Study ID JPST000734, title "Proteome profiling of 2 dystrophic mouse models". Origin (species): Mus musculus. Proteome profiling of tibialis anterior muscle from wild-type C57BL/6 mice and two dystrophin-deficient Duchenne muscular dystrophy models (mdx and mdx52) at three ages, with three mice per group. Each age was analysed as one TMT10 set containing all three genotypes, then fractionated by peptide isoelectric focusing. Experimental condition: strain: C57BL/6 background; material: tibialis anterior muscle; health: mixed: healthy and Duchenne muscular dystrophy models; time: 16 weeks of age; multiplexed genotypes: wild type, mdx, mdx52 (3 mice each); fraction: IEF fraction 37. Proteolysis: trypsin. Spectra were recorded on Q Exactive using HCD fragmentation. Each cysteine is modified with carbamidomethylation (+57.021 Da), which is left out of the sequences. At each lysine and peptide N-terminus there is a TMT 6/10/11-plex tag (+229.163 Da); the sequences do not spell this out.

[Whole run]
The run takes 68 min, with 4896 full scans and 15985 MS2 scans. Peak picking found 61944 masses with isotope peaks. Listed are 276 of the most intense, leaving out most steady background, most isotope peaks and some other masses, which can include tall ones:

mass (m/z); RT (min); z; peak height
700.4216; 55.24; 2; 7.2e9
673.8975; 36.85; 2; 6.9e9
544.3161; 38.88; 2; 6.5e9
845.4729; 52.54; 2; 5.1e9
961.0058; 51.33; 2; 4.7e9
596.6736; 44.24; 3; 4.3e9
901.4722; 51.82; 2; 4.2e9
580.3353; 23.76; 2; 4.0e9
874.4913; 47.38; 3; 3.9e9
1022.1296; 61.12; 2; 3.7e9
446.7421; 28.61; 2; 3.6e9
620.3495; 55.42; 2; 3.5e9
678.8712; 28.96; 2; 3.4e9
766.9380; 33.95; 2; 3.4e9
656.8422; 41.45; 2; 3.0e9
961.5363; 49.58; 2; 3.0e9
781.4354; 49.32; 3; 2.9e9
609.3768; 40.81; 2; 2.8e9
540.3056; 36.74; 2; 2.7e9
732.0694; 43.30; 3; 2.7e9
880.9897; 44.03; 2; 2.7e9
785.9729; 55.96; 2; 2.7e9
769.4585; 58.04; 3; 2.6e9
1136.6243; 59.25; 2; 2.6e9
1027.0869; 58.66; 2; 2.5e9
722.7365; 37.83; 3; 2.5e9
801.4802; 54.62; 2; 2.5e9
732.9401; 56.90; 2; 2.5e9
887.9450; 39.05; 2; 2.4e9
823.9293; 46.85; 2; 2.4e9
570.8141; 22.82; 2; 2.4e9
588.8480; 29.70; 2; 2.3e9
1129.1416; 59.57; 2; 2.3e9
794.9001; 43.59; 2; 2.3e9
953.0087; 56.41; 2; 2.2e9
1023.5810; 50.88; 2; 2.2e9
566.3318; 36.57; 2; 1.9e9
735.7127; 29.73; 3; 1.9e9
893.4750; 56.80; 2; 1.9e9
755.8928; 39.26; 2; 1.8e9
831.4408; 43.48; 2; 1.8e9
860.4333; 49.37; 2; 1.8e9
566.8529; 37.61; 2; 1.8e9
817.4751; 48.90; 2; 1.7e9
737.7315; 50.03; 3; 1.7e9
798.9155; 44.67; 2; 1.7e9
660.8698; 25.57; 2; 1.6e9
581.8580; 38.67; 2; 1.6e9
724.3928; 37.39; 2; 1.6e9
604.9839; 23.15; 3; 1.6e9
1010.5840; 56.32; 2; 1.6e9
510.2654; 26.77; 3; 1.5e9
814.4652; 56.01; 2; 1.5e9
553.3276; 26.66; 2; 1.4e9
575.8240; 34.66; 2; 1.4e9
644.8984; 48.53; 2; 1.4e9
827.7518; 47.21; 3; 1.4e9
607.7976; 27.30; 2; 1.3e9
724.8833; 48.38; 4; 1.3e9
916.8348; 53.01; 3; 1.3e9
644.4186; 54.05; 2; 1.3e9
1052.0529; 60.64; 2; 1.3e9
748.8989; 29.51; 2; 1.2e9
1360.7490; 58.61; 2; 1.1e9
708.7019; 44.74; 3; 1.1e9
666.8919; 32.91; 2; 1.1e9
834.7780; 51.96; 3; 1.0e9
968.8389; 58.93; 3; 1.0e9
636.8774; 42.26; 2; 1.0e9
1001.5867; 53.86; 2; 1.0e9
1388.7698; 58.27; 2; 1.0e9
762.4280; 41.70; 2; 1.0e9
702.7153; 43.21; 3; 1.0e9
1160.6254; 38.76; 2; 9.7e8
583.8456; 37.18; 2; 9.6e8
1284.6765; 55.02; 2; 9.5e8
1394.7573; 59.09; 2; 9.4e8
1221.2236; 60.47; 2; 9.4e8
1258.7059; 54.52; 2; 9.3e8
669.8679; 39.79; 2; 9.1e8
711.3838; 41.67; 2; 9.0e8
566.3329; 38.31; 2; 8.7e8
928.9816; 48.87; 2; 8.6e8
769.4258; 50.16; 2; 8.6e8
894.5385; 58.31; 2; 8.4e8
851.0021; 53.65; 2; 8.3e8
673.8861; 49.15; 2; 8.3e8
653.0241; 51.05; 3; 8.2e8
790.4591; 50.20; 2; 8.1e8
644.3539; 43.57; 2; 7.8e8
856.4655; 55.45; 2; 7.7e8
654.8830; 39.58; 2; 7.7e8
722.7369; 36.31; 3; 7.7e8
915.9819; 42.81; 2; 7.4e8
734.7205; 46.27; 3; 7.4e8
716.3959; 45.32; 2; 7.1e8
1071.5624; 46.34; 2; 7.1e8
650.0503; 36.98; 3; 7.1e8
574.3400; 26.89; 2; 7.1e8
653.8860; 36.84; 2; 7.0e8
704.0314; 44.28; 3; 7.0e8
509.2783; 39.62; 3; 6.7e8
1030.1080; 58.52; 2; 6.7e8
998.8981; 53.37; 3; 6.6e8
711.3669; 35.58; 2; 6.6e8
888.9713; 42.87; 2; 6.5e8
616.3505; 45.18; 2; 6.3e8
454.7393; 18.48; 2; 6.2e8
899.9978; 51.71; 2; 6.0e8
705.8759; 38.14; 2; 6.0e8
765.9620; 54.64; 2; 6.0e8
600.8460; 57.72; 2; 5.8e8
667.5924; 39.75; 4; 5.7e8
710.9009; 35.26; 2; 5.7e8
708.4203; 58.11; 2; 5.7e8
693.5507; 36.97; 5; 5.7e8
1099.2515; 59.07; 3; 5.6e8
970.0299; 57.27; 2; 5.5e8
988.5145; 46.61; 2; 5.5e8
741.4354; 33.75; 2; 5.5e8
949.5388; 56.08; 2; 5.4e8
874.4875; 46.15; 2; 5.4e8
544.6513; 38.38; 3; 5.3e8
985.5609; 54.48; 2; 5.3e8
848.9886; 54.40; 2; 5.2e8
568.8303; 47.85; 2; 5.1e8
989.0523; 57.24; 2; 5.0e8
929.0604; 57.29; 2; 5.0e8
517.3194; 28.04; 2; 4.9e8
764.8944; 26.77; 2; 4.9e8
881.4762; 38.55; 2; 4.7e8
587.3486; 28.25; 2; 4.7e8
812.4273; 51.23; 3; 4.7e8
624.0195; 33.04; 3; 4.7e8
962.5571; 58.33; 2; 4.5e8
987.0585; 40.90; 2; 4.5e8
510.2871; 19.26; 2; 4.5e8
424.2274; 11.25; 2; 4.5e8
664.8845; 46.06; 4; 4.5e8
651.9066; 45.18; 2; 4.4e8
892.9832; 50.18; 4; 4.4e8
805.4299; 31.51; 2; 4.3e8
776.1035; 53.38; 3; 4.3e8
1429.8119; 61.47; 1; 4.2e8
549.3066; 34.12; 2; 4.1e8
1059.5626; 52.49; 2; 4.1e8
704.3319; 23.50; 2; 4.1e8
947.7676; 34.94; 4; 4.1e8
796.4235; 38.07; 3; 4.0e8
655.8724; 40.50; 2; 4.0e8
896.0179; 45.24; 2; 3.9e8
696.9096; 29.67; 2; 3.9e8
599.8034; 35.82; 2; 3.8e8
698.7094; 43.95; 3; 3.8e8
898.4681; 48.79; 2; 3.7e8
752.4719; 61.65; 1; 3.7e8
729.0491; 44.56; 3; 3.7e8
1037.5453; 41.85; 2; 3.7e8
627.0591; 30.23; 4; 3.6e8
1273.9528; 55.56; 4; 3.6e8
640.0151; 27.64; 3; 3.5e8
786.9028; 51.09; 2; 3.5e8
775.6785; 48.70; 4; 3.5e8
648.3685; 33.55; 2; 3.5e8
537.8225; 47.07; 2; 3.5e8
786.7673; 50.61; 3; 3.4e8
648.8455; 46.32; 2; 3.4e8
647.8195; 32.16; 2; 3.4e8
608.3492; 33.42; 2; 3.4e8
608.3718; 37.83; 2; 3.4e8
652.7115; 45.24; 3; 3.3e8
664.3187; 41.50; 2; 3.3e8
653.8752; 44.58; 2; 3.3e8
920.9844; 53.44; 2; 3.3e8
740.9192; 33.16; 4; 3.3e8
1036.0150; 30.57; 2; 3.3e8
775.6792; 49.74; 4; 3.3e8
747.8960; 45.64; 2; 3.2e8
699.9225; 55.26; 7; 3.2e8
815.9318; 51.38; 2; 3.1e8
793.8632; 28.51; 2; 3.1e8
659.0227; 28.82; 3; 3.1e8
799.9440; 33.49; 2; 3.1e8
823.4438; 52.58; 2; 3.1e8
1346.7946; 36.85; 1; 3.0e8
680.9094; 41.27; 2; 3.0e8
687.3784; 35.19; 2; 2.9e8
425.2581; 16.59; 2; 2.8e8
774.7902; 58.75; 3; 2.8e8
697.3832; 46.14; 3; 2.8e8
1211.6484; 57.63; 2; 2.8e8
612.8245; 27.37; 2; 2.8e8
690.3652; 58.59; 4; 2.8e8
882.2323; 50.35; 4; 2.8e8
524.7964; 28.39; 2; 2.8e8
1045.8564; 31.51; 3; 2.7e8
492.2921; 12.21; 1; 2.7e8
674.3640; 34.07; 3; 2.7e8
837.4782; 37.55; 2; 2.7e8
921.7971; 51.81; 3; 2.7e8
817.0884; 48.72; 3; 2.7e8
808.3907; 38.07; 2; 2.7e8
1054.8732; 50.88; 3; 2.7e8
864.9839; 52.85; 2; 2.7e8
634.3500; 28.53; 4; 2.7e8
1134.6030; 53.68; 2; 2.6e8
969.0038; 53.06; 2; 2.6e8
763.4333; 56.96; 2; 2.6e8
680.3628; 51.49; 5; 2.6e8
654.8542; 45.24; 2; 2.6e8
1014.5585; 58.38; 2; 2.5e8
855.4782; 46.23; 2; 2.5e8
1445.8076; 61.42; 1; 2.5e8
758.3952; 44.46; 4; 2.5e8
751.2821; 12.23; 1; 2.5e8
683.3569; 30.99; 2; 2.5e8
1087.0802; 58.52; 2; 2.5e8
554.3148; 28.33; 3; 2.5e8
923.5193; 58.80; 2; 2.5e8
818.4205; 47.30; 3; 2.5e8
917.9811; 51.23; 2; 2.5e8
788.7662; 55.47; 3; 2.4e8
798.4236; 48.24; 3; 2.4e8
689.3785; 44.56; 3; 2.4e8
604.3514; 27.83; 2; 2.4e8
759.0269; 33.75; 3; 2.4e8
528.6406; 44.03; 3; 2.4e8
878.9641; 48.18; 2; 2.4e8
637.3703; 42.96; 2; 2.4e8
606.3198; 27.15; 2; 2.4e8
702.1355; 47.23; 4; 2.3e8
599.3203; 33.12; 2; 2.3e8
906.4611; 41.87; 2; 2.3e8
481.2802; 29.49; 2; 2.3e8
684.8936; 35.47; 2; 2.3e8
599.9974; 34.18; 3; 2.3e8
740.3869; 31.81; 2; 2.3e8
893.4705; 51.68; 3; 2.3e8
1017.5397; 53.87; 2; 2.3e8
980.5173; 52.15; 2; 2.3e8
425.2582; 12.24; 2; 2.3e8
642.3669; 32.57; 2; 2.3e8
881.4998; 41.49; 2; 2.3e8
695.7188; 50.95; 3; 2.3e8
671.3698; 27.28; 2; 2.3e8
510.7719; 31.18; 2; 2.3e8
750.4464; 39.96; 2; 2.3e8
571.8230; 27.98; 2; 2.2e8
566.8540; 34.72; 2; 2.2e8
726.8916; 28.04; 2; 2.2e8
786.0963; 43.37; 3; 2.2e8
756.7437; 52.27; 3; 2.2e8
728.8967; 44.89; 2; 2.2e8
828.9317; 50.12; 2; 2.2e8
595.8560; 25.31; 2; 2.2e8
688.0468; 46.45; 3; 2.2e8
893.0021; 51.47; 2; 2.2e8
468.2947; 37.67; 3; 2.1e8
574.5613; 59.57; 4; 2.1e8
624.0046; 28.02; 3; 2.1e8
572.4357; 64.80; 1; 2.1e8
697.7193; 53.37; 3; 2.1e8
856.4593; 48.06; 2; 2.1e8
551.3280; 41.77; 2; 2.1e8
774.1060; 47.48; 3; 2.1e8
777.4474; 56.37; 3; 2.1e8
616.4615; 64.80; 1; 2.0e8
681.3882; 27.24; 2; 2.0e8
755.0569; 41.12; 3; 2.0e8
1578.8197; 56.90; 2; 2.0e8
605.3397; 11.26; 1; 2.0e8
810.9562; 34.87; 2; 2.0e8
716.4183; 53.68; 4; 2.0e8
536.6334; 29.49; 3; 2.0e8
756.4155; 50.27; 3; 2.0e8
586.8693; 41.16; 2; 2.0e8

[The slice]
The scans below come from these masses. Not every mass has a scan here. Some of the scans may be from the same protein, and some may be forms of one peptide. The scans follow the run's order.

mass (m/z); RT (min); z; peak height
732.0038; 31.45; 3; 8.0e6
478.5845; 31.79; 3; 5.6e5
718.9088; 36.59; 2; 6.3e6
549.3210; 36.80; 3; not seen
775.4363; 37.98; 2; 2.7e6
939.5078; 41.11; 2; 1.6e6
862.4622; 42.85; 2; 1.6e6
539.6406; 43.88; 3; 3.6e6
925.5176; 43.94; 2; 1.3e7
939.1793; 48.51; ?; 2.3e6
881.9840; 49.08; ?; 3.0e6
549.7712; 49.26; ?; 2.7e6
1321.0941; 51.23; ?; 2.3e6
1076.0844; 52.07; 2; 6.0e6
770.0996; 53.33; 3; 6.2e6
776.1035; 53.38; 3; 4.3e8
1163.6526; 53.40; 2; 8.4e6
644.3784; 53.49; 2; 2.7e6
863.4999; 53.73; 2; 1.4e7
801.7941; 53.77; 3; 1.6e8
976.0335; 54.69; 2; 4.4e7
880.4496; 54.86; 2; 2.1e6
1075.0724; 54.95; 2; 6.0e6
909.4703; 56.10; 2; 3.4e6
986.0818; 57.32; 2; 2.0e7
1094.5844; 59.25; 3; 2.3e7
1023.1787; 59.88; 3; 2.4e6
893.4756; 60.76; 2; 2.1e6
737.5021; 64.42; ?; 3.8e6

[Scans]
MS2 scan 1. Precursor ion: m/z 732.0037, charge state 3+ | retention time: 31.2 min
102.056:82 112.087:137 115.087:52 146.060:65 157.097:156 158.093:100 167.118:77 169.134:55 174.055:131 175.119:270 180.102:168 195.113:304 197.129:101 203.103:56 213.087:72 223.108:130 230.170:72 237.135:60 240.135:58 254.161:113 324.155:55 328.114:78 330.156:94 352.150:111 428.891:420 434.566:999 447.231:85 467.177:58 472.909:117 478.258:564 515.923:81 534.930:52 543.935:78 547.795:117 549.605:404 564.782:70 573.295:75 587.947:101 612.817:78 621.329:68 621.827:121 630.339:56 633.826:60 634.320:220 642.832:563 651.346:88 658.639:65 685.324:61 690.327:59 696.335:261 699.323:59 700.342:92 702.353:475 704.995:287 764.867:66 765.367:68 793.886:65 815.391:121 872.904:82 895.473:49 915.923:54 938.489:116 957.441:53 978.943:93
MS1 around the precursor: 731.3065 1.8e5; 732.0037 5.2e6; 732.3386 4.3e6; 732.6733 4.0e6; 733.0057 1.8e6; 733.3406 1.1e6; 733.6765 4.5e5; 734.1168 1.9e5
Ranked matches: not identified

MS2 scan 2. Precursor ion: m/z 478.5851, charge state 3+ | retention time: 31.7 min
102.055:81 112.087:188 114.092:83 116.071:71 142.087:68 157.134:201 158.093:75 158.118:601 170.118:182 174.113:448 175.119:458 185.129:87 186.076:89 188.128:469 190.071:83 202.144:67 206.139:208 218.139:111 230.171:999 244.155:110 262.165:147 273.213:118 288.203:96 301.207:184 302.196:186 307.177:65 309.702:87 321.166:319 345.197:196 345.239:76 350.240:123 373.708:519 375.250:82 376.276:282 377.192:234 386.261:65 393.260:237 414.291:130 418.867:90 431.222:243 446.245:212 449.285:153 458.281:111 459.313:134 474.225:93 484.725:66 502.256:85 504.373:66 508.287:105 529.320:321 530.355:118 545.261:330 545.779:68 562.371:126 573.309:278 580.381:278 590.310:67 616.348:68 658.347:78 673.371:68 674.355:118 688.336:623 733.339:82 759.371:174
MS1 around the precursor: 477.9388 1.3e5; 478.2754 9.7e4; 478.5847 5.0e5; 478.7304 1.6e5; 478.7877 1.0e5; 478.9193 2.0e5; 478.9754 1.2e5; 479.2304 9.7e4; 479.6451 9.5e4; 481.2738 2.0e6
Ranked matches:
  DLDDALACRR [99%]
Source protein: DIS3-like exonuclease 2 (Dis3l2, Q8CI75)
Labelled peaks: R-NH3 immonium (112.087), y1-NH3 (158.093), y1 (175.119), whole tag (230.171), b1 (345.197), y6(2+) (373.708), y7(2+) (431.222), b2 (458.281), y3-NH3 (474.225), y4-NH3 (545.261), b3 (573.309), y5-NH3 (658.347), b4 (688.336), b5 (759.371)

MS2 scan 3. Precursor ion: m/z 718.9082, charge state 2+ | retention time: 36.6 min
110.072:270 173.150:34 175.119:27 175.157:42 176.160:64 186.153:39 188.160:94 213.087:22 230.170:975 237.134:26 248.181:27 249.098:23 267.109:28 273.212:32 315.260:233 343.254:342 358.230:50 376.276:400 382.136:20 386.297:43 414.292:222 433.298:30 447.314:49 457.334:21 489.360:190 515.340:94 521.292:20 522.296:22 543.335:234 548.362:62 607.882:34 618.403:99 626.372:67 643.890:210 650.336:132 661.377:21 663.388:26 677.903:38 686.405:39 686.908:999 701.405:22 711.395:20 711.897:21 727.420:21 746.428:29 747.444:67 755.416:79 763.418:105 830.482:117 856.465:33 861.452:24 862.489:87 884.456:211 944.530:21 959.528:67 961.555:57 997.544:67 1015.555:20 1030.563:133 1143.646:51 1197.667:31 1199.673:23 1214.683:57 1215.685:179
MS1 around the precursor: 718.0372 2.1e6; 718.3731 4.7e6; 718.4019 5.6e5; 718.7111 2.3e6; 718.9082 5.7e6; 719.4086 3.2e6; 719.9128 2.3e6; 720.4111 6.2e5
Ranked matches:
  LAEM(ox)EEIK [99%]
Source protein: Early endosome antigen 1 (Eea1, Q8BL66)
Labelled peaks: whole tag (230.170), a1 (315.260), b1 (343.254), y1 (376.276), a2 (386.297), b2 (414.292), y2 (489.360), a3 (515.340), b3 (543.335), y3 (618.403), b4-CH4SO (626.372), precursor-CH4SO(2+) (686.908), y4 (747.444), b5-CH4SO (755.416), y5-CH4SO (830.482), b6-CH4SO (884.456), y6-CH4SO (959.528), b7-CH4SO (997.544), y7-CH4SO (1030.563)

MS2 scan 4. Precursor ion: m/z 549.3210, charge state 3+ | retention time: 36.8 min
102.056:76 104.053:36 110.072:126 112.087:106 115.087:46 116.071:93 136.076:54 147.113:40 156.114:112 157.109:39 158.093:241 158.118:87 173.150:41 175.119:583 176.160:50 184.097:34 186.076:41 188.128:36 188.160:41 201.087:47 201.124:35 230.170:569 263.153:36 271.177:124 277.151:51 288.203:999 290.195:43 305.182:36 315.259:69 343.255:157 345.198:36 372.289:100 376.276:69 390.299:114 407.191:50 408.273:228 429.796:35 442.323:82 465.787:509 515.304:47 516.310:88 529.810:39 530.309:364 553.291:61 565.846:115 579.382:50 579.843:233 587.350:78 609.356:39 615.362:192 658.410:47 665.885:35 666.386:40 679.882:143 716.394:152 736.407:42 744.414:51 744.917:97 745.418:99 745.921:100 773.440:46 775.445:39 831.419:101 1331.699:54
Ranked matches:
  LKDDEVAQ(deam)LR [99%]
Source protein: L-lactate dehydrogenase B chain (Ldhb, P16125)
Labelled peaks: E immonium (102.056), R-NH3 immonium (112.087), y1-H2O (157.109), y1-NH3 (158.093), y1 (175.119), int(AQ(deam)) (201.087), whole tag (230.170), y2-NH3 (271.177), y2 (288.203), a1 (315.259), b1 (343.255), b3(2+) (408.273), b4(2+) (465.787), b5(2+) (530.309), b6(2+) (579.843), y5 (587.350), b7(2+) (615.362), b8(2+) (679.882), y6 (716.394), y7 (831.419)

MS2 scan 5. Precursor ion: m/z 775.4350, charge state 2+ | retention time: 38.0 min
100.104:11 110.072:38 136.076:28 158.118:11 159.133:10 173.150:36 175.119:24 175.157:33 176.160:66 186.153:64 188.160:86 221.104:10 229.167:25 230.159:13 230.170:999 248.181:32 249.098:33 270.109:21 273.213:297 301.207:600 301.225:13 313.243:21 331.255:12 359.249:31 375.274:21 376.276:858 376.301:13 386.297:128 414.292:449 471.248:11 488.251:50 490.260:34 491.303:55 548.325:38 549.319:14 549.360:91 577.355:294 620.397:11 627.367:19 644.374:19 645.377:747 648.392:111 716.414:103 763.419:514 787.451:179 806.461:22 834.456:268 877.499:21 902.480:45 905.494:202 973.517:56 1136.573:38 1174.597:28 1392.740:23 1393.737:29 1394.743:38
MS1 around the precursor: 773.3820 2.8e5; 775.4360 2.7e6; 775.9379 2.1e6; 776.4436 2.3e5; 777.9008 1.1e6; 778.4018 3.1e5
Ranked matches:
  ALYADAAPGDK [99%]
Source protein: Isoform 2 of Sarcalumenin (Srl, Q7TQ48-1)
Labelled peaks: Y immonium (136.076), whole tag (230.170), int(PGD) (270.109), a1 (273.213), b1 (301.207), y1-NH3 (359.249), y1 (376.276), a2 (386.297), b2 (414.292), y2 (491.303), y3 (548.325), a3 (549.360), b3 (577.355), a4 (620.397), y4-H2O (627.367), y4 (645.377), b4 (648.392), y5 (716.414), b5 (763.419), y6 (787.451), a6 (806.461), b6 (834.456), a7 (877.499), y7 (902.480), b7 (905.494), y8 (973.517), y9 (1136.573), b10 (1174.597)

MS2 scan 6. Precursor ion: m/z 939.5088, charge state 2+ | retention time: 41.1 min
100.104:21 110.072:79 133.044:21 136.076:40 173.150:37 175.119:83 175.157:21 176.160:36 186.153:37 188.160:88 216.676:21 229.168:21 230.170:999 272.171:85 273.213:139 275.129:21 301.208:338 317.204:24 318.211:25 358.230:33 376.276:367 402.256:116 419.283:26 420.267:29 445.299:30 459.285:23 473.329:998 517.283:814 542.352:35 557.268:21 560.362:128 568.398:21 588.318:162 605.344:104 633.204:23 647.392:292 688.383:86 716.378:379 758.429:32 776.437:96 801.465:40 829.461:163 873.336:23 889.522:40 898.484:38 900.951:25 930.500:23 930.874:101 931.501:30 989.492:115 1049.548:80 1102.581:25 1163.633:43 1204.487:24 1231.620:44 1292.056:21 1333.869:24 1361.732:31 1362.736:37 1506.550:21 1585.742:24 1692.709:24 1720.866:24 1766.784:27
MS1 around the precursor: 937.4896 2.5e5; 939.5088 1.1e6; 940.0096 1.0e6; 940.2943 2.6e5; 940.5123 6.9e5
Ranked matches:
  ATDAQLCLESSPK [99%]
Source protein: Neurobeachin (Nbea, Q9EPN1) (or a close relative)
Labelled peaks: C(cam) immonium (133.044), whole tag (230.170), a1 (273.213), b1 (301.208), y1 (376.276), b2 (402.256), y2 (473.329), b3 (517.283), y3-H2O (542.352), y3 (560.362), b4 (588.318), y4 (647.392), a5 (688.383), b5 (716.378), y5-H2O (758.429), y5 (776.437), a6 (801.465), b6 (829.461), y6 (889.522), precursor-H2O(2+) (930.500), b7 (989.492), y7 (1049.548), b8 (1102.581), b9 (1231.620), y10 (1361.732), y10 isotope (1362.736)

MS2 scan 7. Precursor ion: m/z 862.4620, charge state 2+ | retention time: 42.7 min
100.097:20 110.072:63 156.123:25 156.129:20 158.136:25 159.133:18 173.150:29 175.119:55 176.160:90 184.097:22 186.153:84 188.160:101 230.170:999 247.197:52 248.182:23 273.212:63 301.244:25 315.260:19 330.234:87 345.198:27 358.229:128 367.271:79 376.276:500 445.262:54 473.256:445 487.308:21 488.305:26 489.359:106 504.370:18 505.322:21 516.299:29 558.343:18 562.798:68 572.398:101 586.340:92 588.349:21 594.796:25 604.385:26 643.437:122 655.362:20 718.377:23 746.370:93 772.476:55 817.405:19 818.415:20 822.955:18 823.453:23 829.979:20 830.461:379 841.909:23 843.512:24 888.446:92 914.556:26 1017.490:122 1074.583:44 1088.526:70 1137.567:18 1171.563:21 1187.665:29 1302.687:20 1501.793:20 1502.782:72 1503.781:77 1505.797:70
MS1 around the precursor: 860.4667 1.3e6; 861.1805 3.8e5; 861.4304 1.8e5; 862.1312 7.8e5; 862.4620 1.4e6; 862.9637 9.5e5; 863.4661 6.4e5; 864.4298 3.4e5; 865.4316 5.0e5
Ranked matches:
  QDLCAAEAM(ox)IK [99%]
Source protein: D-ribitol-5-phosphate cytidylyltransferase (Crppa, Q5RJG7)
Labelled peaks: whole tag (230.170), a1 (330.234), b1 (358.229), y1 (376.276), a2 (445.262), b2 (473.256), y2 (489.359), a3 (558.343), y3-CH4SO (572.398), b3 (586.340), y4-CH4SO (643.437), a4 (718.377), b4 (746.370), y5-CH4SO (772.476), b5 (817.405), precursor-CH4SO(2+) (830.461), y6-CH4SO (843.512), b6 (888.446), y7-CH4SO (914.556), b7 (1017.490), y8-CH4SO (1074.583), b8 (1088.526), b9-CH4SO (1171.563), y9-CH4SO (1187.665), y10-CH4SO (1302.687)

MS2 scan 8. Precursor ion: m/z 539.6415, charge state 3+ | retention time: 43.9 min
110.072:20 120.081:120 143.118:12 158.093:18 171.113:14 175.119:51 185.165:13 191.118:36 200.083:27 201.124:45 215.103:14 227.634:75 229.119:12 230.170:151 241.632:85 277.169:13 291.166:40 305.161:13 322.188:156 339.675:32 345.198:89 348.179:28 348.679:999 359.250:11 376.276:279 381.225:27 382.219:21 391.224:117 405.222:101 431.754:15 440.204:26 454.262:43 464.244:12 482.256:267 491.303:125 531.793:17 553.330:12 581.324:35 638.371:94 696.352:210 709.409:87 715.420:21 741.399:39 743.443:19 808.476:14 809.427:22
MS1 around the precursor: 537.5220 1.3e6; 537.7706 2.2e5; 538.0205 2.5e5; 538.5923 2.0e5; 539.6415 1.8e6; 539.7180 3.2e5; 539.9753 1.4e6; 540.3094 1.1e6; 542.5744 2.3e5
Ranked matches:
  DHVDIVAFDK [99%]
Source protein: DENN domain-containing protein 4B (Dennd4b, Q3U1Y4)
Labelled peaks: H immonium (110.072), F immonium (120.081), int(VA-CO) (143.118), int(VA) (171.113), int(DI-CO) (201.124), int(VD) (215.103), int(DI) (229.119), whole tag (230.170), b2(2+) (241.632), b3(2+) (291.166), b4-H2O(2+) (339.675), b1 (345.198), b4(2+) (348.679), y1-NH3 (359.250), y1 (376.276), b5(2+) (405.222), a2 (454.262), b2-H2O (464.244), b2 (482.256), y2 (491.303), a3 (553.330), b3 (581.324), y3 (638.371), b4 (696.352), y4 (709.409), y5 (808.476)

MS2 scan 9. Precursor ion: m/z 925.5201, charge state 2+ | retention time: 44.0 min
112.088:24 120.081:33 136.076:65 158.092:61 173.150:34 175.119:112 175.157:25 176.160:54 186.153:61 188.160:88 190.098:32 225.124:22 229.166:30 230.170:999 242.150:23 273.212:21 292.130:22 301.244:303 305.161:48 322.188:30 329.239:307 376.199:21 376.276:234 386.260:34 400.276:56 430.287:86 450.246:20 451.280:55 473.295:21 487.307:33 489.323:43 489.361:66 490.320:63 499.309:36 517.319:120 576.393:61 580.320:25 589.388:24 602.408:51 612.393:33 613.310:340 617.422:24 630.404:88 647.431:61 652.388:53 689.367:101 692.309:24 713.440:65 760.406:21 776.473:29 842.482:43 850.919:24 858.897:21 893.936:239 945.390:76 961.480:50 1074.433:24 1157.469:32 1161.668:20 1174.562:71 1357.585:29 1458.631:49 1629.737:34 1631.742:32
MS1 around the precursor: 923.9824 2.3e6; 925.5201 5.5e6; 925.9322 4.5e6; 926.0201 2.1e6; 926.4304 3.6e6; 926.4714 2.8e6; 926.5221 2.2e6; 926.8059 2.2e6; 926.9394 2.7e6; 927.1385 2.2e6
Ranked matches:
  VASSDASNIEASIK [99%]
Source protein: Acyl-Coenzyme A dehydrogenase family, member 12 (Acad12, D3Z7X0)
Labelled peaks: whole tag (230.170), a1 (301.244), b1 (329.239), y1 (376.276), b2 (400.276), b3 (487.307), y2 (489.361), y3 (576.393), y4-NH3 (630.404), y4 (647.431), b5 (689.367), b6 (760.406), y5 (776.473), b8 (961.480), y9 (1161.668)

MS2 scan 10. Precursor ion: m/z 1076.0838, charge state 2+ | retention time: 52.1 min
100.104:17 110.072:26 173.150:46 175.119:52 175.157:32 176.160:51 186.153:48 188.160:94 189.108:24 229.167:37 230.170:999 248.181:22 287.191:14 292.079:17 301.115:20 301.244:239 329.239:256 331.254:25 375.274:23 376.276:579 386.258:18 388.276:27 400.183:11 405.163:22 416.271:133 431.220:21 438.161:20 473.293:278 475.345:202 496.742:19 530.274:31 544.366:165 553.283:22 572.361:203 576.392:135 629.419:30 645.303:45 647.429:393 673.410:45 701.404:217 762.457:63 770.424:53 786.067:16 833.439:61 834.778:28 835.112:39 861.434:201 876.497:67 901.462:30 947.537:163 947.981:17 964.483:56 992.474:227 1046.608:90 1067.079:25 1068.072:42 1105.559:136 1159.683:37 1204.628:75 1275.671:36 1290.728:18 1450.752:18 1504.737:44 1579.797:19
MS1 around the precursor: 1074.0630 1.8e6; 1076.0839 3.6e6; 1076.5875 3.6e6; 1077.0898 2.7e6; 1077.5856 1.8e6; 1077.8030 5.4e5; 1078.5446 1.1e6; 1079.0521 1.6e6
Ranked matches:
  VSGVECMIVANDATVK [99%]
Source protein: Methylcrotonoyl-CoA carboxylase beta chain, mitochondrial (Mccc2, Q3ULD5)
Labelled peaks: whole tag (230.170), int(CM) (292.079), int(AND) (301.115), a1 (301.244), b1 (329.239), y1 (376.276), a2 (388.276), int(VAND) (400.183), int(CMI) (405.163), b2 (416.271), b3 (473.293), y2 (475.345), a4 (544.366), b4 (572.361), y3 (576.392), y4-H2O (629.419), y4 (647.429), a5 (673.410), b5 (701.404), y5 (762.457), a6 (833.439), b6 (861.434), y6 (876.497), y7 (947.537), a7 (964.483), b7 (992.474), y8 (1046.608), precursor-H2O(2+) (1067.079), b8 (1105.559), y9 (1159.683), b9 (1204.628), b10 (1275.671), y10 (1290.728), y11 (1450.752), b12 (1504.737), y12 (1579.797)

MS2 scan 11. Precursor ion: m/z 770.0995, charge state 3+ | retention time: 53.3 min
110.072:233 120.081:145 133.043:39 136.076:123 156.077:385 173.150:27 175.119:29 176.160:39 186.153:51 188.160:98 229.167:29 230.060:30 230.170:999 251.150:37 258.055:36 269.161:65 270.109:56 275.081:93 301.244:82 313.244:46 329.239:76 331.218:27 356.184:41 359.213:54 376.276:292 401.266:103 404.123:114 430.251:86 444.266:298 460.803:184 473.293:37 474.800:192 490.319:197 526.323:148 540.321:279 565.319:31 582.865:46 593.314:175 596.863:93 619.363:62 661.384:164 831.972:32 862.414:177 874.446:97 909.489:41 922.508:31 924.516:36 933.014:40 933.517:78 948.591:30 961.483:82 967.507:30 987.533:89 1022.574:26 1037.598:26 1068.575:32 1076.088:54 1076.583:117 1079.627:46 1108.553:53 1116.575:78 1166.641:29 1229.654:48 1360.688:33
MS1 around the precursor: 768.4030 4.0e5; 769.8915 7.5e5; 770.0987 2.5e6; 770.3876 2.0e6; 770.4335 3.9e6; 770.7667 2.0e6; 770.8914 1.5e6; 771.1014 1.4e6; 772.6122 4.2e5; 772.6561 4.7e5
Ranked matches:
  VDKFMIELD(-h2o)GTENK [75%]
  VDKFMIELDGT(-h2o)ENK [10%]
Localization is not certain.
Source protein: Beta-enolase (Eno3, P21550)
Labelled peaks for the first candidate: F immonium (120.081), whole tag (230.170), a1 (301.244), b1 (329.239), y1 (376.276), b3(2+) (401.266), b2 (444.266), y2-NH3 (473.293), b4(2+) (474.800), y2 (490.319), b5(2+) (540.321), b6(2+) (596.863), y3 (619.363), b7(2+) (661.384), y6 (874.446), y12(2+) (933.014), y12(2+) isotope (933.517), b4 (948.591), y7 (987.533), b5 (1079.627), y8 (1116.575), y9 (1229.654), y10 (1360.688)

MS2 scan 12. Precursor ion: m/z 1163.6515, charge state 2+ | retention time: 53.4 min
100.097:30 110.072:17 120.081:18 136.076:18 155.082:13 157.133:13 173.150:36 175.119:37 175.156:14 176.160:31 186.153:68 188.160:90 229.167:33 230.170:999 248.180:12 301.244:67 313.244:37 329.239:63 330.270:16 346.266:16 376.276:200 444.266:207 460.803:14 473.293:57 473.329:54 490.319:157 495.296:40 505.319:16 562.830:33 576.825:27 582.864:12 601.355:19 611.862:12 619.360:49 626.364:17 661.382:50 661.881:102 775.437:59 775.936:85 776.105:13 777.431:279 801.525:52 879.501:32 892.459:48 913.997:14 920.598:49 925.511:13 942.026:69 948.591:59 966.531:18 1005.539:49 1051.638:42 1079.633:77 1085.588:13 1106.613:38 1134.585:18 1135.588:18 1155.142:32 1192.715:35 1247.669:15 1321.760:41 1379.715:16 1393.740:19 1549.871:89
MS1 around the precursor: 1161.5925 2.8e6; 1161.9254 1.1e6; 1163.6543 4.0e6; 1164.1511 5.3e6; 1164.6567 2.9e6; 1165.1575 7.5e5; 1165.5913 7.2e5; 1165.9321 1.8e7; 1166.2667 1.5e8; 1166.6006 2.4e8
Ranked matches:
  VDKFMIELDGTENK [99%]
Source protein: Beta-enolase (Eno3, P21550)
Labelled peaks: F immonium (120.081), whole tag (230.170), a1 (301.244), b1 (329.239), y1 (376.276), b2 (444.266), y2-NH3 (473.293), y2 (490.319), y3-H2O (601.355), y3 (619.360), b7(2+) (661.382), b9(2+) (775.437), b9(2+) isotope (775.936), y5 (777.431), b3 (801.525), y6 (892.459), a4 (920.598), y12(2+) (942.026), b4 (948.591), y7 (1005.539), a5 (1051.638), b5 (1079.633), y8 (1134.585), y8 isotope (1135.588), precursor-NH3(2+) (1155.142), b6 (1192.715), y9 (1247.669), b7 (1321.760), b9 (1549.871)

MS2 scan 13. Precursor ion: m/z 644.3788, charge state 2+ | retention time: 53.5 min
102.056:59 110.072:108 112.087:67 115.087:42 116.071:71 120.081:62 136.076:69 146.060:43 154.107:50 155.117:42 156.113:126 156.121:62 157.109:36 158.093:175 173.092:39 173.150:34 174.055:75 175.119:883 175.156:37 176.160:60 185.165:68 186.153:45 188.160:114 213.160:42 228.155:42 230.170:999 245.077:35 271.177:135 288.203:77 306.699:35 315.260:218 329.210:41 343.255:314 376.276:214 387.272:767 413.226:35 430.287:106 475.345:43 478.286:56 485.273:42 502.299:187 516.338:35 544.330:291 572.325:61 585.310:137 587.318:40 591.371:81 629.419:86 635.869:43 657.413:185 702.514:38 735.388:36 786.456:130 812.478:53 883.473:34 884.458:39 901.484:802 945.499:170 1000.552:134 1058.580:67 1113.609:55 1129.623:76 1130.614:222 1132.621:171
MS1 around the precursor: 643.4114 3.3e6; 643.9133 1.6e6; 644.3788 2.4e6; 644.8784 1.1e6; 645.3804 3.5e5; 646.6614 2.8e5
Ranked matches:
  LSNLEDVLR [99%]
Source protein: SUN domain-containing protein 1 (Sun1, Q9D666)
Labelled peaks: E immonium (102.056), R-NH3 immonium (112.087), y1-H2O (157.109), y1-NH3 (158.093), y1 (175.119), int(VL-CO) (185.165), int(VL) (213.160), whole tag (230.170), int(ED) (245.077), y2-NH3 (271.177), y2 (288.203), a1 (315.260), b1 (343.255), y3 (387.272), b2 (430.287), y4-NH3 (485.273), y4 (502.299), a3 (516.338), b3 (544.330), a4 (629.419), precursor-NH3(2+) (635.869), b4 (657.413), b5 (786.456), b6-H2O (883.473), b6-NH3 (884.458), b6 (901.484), y8 (945.499), b7 (1000.552)

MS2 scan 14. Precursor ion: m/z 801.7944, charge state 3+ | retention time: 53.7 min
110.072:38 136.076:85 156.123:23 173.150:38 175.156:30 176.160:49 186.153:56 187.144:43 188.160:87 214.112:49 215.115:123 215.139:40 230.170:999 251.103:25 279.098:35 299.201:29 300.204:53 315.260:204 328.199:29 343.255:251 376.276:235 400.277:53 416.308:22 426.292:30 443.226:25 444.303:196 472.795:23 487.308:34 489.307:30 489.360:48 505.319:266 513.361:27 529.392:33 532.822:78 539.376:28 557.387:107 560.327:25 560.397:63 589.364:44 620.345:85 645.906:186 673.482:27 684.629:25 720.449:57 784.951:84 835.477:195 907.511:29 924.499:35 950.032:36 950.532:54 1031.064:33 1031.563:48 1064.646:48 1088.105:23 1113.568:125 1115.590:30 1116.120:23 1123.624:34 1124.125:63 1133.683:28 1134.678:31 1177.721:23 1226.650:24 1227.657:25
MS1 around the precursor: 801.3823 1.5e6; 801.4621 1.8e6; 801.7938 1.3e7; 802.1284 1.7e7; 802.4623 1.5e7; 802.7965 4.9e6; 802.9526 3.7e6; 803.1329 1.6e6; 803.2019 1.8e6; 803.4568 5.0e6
Ranked matches:
  ITLYDYDLLSKDEK [99%]
Source protein: Dysferlin (Dysf, Q9ESD7)
Labelled peaks: Y immonium (136.076), int(TL-CO) (187.144), int(TL) (215.139), whole tag (230.170), int(YD-CO) (251.103), int(YD) (279.098), a1 (315.260), b1 (343.255), y1 (376.276), a2 (416.308), b2-H2O (426.292), b2 (444.303), y2-H2O (487.308), y4(2+) (489.307), y2 (505.319), a3 (529.392), y5(2+) (532.822), b3-H2O (539.376), b3 (557.387), int(SKD) (560.327), y6(2+) (589.364), y3 (620.345), y7(2+) (645.906), b4 (720.449), y9(2+) (784.951), b5 (835.477), b12(2+) (950.032), b12(2+) isotope (950.532), y13(2+) (1031.064), y13(2+) isotope (1031.563), b7 (1113.568), y6 (1177.721), b8 (1226.650), b8 isotope (1227.657)

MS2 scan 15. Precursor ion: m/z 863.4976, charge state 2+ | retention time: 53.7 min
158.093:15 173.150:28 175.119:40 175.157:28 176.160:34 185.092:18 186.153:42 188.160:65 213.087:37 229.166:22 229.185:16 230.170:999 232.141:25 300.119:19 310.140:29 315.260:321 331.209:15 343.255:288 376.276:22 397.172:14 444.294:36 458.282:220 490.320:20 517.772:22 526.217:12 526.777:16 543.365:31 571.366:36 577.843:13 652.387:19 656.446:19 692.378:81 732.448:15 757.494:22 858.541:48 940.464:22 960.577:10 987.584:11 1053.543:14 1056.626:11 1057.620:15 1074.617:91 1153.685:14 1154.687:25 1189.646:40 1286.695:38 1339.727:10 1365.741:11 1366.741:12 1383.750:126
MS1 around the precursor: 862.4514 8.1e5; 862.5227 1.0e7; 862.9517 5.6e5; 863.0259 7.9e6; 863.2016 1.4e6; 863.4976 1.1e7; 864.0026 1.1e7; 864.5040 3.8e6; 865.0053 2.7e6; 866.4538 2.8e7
Ranked matches:
  IPPDSETTLVLVGR [90%]
Source protein: Band 3 anion transport protein (Slc4a1, P04919)
Labelled peaks: y1-NH3 (158.093), y1 (175.119), int(PD-CO) (185.092), int(PD) (213.087), whole tag (230.170), y2 (232.141), int(PDS) (300.119), int(PPD) (310.140), a1 (315.260), y3 (331.209), b1 (343.255), int(PPDS) (397.172), y4 (444.294), int(PPDSE) (526.217), y5 (543.365), b4 (652.387), y6 (656.446), y13(2+) (692.378), y7 (757.494), y8 (858.541), y9 (987.584), y10 (1074.617), y11 (1189.646), y12 (1286.695), y13-H2O (1365.741), y13-H2O isotope (1366.741), y13 (1383.750)

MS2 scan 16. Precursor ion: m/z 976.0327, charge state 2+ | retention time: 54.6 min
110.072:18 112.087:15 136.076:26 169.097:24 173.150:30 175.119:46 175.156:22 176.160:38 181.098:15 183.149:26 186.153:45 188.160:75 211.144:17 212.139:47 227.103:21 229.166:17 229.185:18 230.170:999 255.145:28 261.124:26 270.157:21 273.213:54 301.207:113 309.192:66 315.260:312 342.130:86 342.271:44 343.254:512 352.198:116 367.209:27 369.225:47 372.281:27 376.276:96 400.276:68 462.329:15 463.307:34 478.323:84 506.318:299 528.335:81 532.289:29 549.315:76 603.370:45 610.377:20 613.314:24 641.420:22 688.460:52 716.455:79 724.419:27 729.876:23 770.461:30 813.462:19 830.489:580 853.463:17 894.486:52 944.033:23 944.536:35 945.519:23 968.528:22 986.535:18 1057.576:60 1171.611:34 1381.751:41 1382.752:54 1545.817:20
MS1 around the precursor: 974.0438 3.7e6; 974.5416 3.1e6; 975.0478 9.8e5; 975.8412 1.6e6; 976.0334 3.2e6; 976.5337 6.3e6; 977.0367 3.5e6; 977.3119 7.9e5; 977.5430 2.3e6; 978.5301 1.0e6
Ranked matches:
  IYPLPEDPAIPM(ox)PPR [99%]
Source protein: Dysferlin (Dysf, Q9ESD7)
Labelled peaks: R-NH3 immonium (112.087), Y immonium (136.076), y1 (175.119), whole tag (230.170), y2-NH3 (255.145), a1 (315.260), int(PED) (342.130), b1 (343.254), y3-NH3 (352.198), y3 (369.225), a2 (478.323), b2 (506.318), y5-CH4SO (549.315), b3 (603.370), y5 (613.314), a4 (688.460), b4 (716.455), y8-CH4SO (830.489), y8 (894.486), precursor-CH4SO(2+) (944.033), precursor-CH4SO(2+) isotope (944.536), y9-CH4SO (945.519), b7 (1057.576), y11-CH4SO (1171.611), y13-CH4SO (1381.751), y13-CH4SO isotope (1382.752)

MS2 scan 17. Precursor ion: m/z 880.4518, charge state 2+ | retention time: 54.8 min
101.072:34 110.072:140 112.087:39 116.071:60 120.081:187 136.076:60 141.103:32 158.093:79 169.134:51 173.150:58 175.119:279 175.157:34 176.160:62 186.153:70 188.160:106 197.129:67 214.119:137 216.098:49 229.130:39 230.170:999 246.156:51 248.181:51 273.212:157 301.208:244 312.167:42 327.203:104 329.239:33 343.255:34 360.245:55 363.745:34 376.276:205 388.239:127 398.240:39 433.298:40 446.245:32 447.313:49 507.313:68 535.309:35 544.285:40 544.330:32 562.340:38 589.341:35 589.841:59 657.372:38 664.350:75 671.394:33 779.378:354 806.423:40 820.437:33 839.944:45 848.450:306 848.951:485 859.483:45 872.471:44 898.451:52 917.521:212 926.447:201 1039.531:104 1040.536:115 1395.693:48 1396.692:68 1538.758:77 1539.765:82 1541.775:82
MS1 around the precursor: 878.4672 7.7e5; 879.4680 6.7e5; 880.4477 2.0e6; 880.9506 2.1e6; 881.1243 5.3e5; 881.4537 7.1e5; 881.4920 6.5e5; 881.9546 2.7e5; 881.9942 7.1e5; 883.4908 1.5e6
Ranked matches:
  ASFEDFIISQM(ox)AR [99%]
Source protein: Mitochondrial ribonuclease P catalytic subunit (Prorp, Q8JZY4)
Labelled peaks: Q immonium (101.072), R-NH3 immonium (112.087), F immonium (120.081), y1-NH3 (158.093), y1 (175.119), y2-NH3 (229.130), whole tag (230.170), y2 (246.156), a1 (273.212), b1 (301.208), a2 (360.245), b2 (388.239), a3 (507.313), b3 (535.309), y5-CH4SO (544.285), y6-CH4SO (657.372), b4 (664.350), b5 (779.378), precursor-CH4SO(2+) (848.450), precursor-CH4SO(2+) isotope (848.951), a6 (898.451), y8-CH4SO (917.521), b6 (926.447), b7 (1039.531), b7 isotope (1040.536), y12-CH4SO (1395.693), y12-CH4SO isotope (1396.692)

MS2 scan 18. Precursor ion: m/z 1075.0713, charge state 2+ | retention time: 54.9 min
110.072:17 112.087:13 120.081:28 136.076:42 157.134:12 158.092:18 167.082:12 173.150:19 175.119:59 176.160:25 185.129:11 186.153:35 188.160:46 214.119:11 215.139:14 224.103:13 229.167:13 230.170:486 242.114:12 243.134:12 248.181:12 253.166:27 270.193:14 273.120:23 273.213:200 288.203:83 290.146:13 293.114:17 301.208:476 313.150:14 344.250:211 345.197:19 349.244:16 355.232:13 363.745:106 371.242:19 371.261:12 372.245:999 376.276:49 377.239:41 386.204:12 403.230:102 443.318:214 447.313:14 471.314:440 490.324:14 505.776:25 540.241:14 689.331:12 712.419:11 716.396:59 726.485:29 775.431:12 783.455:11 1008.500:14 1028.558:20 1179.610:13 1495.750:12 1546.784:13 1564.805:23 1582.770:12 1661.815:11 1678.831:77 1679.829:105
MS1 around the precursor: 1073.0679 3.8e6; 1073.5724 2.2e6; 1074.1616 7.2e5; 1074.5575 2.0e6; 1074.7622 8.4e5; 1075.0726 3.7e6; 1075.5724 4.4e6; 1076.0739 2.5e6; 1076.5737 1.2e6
Ranked matches:
  AAVPSGASTGIYEALELRD [99%]
Source protein: Beta-enolase (Eno3, P21550) (or a close relative)
Labelled peaks: R-NH3 immonium (112.087), Y immonium (136.076), int(AL-CO) (157.134), int(AL) (185.129), int(LE-CO) (215.139), int(PSG-H2O) (224.103), whole tag (230.170), int(PSG) (242.114), int(LE) (243.134), int(LR) (270.193), y2-NH3 (273.120), a1 (273.213), y2 (290.146), int(YE) (293.114), b1 (301.208), int(PSGA) (313.150), a2 (344.250), b2 (372.245), y3-NH3 (386.204), y3 (403.230), a3 (443.318), b3 (471.314), b6 (712.419), y6 (716.396), b7 (783.455), y8 (1008.500), b10 (1028.558), y16-NH3 (1661.815), y16 (1678.831), y16 isotope (1679.829)

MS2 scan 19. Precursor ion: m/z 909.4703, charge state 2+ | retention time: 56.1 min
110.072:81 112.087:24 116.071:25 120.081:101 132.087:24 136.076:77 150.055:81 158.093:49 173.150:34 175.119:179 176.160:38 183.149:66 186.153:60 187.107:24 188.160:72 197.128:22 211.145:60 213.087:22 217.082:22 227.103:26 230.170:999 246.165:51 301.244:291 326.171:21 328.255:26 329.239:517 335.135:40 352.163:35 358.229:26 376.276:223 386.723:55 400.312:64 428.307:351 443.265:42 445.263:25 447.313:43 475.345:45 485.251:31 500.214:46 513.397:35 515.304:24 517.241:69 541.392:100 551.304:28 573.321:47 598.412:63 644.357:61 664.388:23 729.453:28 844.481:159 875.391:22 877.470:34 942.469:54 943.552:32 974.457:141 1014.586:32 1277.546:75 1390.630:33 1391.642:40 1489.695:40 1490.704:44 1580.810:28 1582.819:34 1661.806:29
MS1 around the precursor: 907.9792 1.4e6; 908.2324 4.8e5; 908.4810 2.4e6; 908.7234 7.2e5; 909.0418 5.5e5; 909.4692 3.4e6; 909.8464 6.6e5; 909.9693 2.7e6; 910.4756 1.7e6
Ranked matches: unknown

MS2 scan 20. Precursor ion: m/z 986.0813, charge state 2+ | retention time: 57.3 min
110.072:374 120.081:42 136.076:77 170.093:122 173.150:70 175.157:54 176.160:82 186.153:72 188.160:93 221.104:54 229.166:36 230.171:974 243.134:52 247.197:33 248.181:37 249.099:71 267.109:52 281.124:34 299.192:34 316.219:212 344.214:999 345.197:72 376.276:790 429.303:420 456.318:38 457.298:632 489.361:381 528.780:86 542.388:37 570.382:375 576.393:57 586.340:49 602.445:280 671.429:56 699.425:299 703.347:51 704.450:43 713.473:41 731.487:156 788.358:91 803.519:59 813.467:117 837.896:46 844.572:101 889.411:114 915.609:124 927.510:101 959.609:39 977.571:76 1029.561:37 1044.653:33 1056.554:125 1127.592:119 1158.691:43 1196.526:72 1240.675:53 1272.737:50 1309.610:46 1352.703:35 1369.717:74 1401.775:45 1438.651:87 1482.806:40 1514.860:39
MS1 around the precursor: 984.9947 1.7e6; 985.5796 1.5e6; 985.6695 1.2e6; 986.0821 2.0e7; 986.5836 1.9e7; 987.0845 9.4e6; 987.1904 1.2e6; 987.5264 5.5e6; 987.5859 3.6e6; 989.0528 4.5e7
Ranked matches:
  NILENNEALELLK [99%]
Source protein: Beta-enolase (Eno3, P21550)
Labelled peaks: whole tag (230.171), int(LE) (243.134), a1 (316.219), b1 (344.214), y1 (376.276), a2 (429.303), b2 (457.298), y2 (489.361), a3 (542.388), b3 (570.382), y3 (602.445), a4 (671.429), b4 (699.425), y4-H2O (713.473), y4 (731.487), b5 (813.467), y5 (844.572), y6 (915.609), b6 (927.510), precursor-NH3(2+) (977.571), y7 (1044.653), b7 (1056.554), b8 (1127.592), y8 (1158.691), b9 (1240.675), y9 (1272.737), b10-NH3 (1352.703), b10 (1369.717), y10 (1401.775), b11 (1482.806), y11 (1514.860)

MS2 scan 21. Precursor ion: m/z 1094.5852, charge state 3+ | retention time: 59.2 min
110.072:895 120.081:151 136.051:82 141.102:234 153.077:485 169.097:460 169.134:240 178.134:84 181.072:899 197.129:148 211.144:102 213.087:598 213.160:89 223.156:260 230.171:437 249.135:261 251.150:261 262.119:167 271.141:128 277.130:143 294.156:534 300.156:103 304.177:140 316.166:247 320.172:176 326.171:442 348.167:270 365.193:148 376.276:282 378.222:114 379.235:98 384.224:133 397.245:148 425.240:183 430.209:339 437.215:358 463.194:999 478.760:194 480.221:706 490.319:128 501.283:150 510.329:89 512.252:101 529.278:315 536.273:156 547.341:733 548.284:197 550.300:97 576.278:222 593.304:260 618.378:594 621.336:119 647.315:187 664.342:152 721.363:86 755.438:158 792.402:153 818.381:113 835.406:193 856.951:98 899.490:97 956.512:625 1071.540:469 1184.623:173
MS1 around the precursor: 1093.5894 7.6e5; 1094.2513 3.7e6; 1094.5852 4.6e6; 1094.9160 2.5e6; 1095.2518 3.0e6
Ranked matches: unassigned

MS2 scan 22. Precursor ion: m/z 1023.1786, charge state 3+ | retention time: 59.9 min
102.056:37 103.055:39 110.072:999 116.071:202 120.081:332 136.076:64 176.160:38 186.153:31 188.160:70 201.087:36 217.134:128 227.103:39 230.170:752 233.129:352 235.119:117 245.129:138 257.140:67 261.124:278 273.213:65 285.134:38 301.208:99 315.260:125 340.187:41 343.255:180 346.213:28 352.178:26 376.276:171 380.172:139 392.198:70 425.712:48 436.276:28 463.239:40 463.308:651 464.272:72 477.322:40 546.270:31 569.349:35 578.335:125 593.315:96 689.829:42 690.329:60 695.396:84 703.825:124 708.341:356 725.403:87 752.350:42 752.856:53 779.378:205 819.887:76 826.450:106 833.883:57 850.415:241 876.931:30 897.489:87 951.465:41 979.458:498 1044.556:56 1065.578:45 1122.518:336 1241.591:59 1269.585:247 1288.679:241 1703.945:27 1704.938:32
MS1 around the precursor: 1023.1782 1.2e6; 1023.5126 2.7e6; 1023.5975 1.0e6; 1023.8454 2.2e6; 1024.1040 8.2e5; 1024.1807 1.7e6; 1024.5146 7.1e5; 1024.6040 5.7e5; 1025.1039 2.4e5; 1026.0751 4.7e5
Ranked matches:
  AYEDAAEE(me)FHPYIPFFATFDSK [90%]
Source protein: Calsequestrin-1 (Casq1, O09165)
Labelled peaks: E immonium (102.056), H immonium (110.072), F immonium (120.081), Y immonium (136.076), int(AE) (201.087), int(PF-CO) (217.134), whole tag (230.170), int(PY-CO) (233.129), int(HP) (235.119), int(PF) (245.129), int(FH-CO) (257.140), int(PY) (261.124), a1 (273.213), int(FH) (285.134), b1 (301.208), y1 (376.276), int(PFF) (392.198), a2 (436.276), y2 (463.308), b2 (464.272), y3 (578.335), b3 (593.315), b4-H2O (690.329), b10(2+) (703.825), b4 (708.341), y4 (725.403), b11(2+) (752.350), b11(2+) isotope (752.856), b5 (779.378), y5 (826.450), b12(2+) (833.883), b6 (850.415), y6 (897.489), a7 (951.465), b7 (979.458), y7 (1044.556), b8 (1122.518), a9 (1241.591), b9 (1269.585), y9 (1288.679)

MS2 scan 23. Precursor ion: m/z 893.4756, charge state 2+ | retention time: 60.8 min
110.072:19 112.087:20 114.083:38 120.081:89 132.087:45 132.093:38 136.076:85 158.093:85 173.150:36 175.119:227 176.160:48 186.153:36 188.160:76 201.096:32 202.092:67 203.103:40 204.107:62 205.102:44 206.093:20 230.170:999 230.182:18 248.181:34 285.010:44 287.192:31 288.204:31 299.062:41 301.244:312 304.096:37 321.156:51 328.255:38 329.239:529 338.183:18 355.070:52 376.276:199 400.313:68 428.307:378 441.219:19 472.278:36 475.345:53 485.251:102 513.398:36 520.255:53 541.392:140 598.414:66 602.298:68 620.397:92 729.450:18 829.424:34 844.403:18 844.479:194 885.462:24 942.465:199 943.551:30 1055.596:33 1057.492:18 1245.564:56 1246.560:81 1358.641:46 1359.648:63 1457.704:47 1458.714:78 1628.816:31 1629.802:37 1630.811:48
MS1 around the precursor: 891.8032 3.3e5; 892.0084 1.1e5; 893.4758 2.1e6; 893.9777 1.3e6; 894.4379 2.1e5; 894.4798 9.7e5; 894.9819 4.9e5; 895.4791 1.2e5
Ranked matches:
  VVIGMDVAASEFYR [99%]
Source protein: Beta-enolase (Eno3, P21550) (or a close relative)
Labelled peaks: R-NH3 immonium (112.087), F immonium (120.081), Y immonium (136.076), y1-NH3 (158.093), y1 (175.119), whole tag (230.170), a1 (301.244), int(GMD) (304.096), y2-NH3 (321.156), b1 (329.239), y2 (338.183), a2 (400.313), b2 (428.307), y3 (485.251), a3 (513.398), b3 (541.392), b4 (598.414), b5 (729.450), b6 (844.479), y8 (942.465), b7 (943.551), y9 (1057.492), y11 (1245.564), y11 isotope (1246.560), y12 (1358.641), y12 isotope (1359.648), y13 (1457.704), y13 isotope (1458.714)

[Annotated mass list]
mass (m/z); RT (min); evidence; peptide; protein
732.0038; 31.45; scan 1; not assigned; -
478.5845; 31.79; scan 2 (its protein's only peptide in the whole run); DLDDALACRR; Dis3l2 (rests on one peptide)
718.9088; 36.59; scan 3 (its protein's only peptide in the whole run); LAEM(ox)EEIK; Eea1 (rests on one peptide)
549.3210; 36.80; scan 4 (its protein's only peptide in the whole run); LKDDEVAQ(deam)LR; Ldhb (rests on one peptide)
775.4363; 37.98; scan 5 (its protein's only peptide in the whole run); ALYADAAPGDK; Srl (rests on one peptide)
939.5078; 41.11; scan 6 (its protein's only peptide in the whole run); ATDAQLCLESSPK; Nbea (or a close relative) (rests on one peptide)
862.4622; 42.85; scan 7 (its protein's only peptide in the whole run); QDLCAAEAM(ox)IK; Crppa (rests on one peptide)
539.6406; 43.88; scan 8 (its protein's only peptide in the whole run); DHVDIVAFDK; Dennd4b (rests on one peptide)
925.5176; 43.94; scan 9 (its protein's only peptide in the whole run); VASSDASNIEASIK; Acad12 (rests on one peptide)
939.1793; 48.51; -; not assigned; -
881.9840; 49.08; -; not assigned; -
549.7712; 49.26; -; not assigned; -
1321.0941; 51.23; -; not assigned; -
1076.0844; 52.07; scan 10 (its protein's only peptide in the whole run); VSGVECMIVANDATVK; Mccc2 (rests on one peptide)
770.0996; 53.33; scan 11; VDKFMIELD(-h2o)GTENK (site uncertain); Eno3
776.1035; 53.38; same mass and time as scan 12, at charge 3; VDKFMIELDGTENK; Eno3
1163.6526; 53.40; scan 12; VDKFMIELDGTENK; Eno3
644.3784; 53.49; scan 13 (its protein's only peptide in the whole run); LSNLEDVLR; Sun1 (rests on one peptide)
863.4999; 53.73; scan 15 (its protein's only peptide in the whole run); IPPDSETTLVLVGR; Slc4a1 (rests on one peptide)
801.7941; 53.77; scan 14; ITLYDYDLLSKDEK; Dysf
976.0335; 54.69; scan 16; IYPLPEDPAIPM(ox)PPR; Dysf
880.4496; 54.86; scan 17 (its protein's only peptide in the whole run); ASFEDFIISQM(ox)AR; Prorp (rests on one peptide)
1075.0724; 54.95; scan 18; AAVPSGASTGIYEALELRD; Eno3 (or a close relative)
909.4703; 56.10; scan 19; not assigned; -
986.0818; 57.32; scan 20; NILENNEALELLK; Eno3
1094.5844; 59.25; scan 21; not assigned; -
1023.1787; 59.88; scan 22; AYEDAAEE(me)FHPYIPFFATFDSK; Casq1
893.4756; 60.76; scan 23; VVIGMDVAASEFYR; Eno3 (or a close relative)
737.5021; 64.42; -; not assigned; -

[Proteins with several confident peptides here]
- Scans 11, 12, 18, 20 and 23: 4 peptides of Beta-enolase (Eno3, P21550). These scans cover residues 33-51, 90-103, 216-228 and 240-253 of its 434 residues. 2 of the peptides could also come from a close relative.
- Scans 14 and 16: 2 peptides of Dysferlin (Dysf, Q9ESD7). These scans cover residues 1561-1575 and 1655-1668 of its 2090 residues.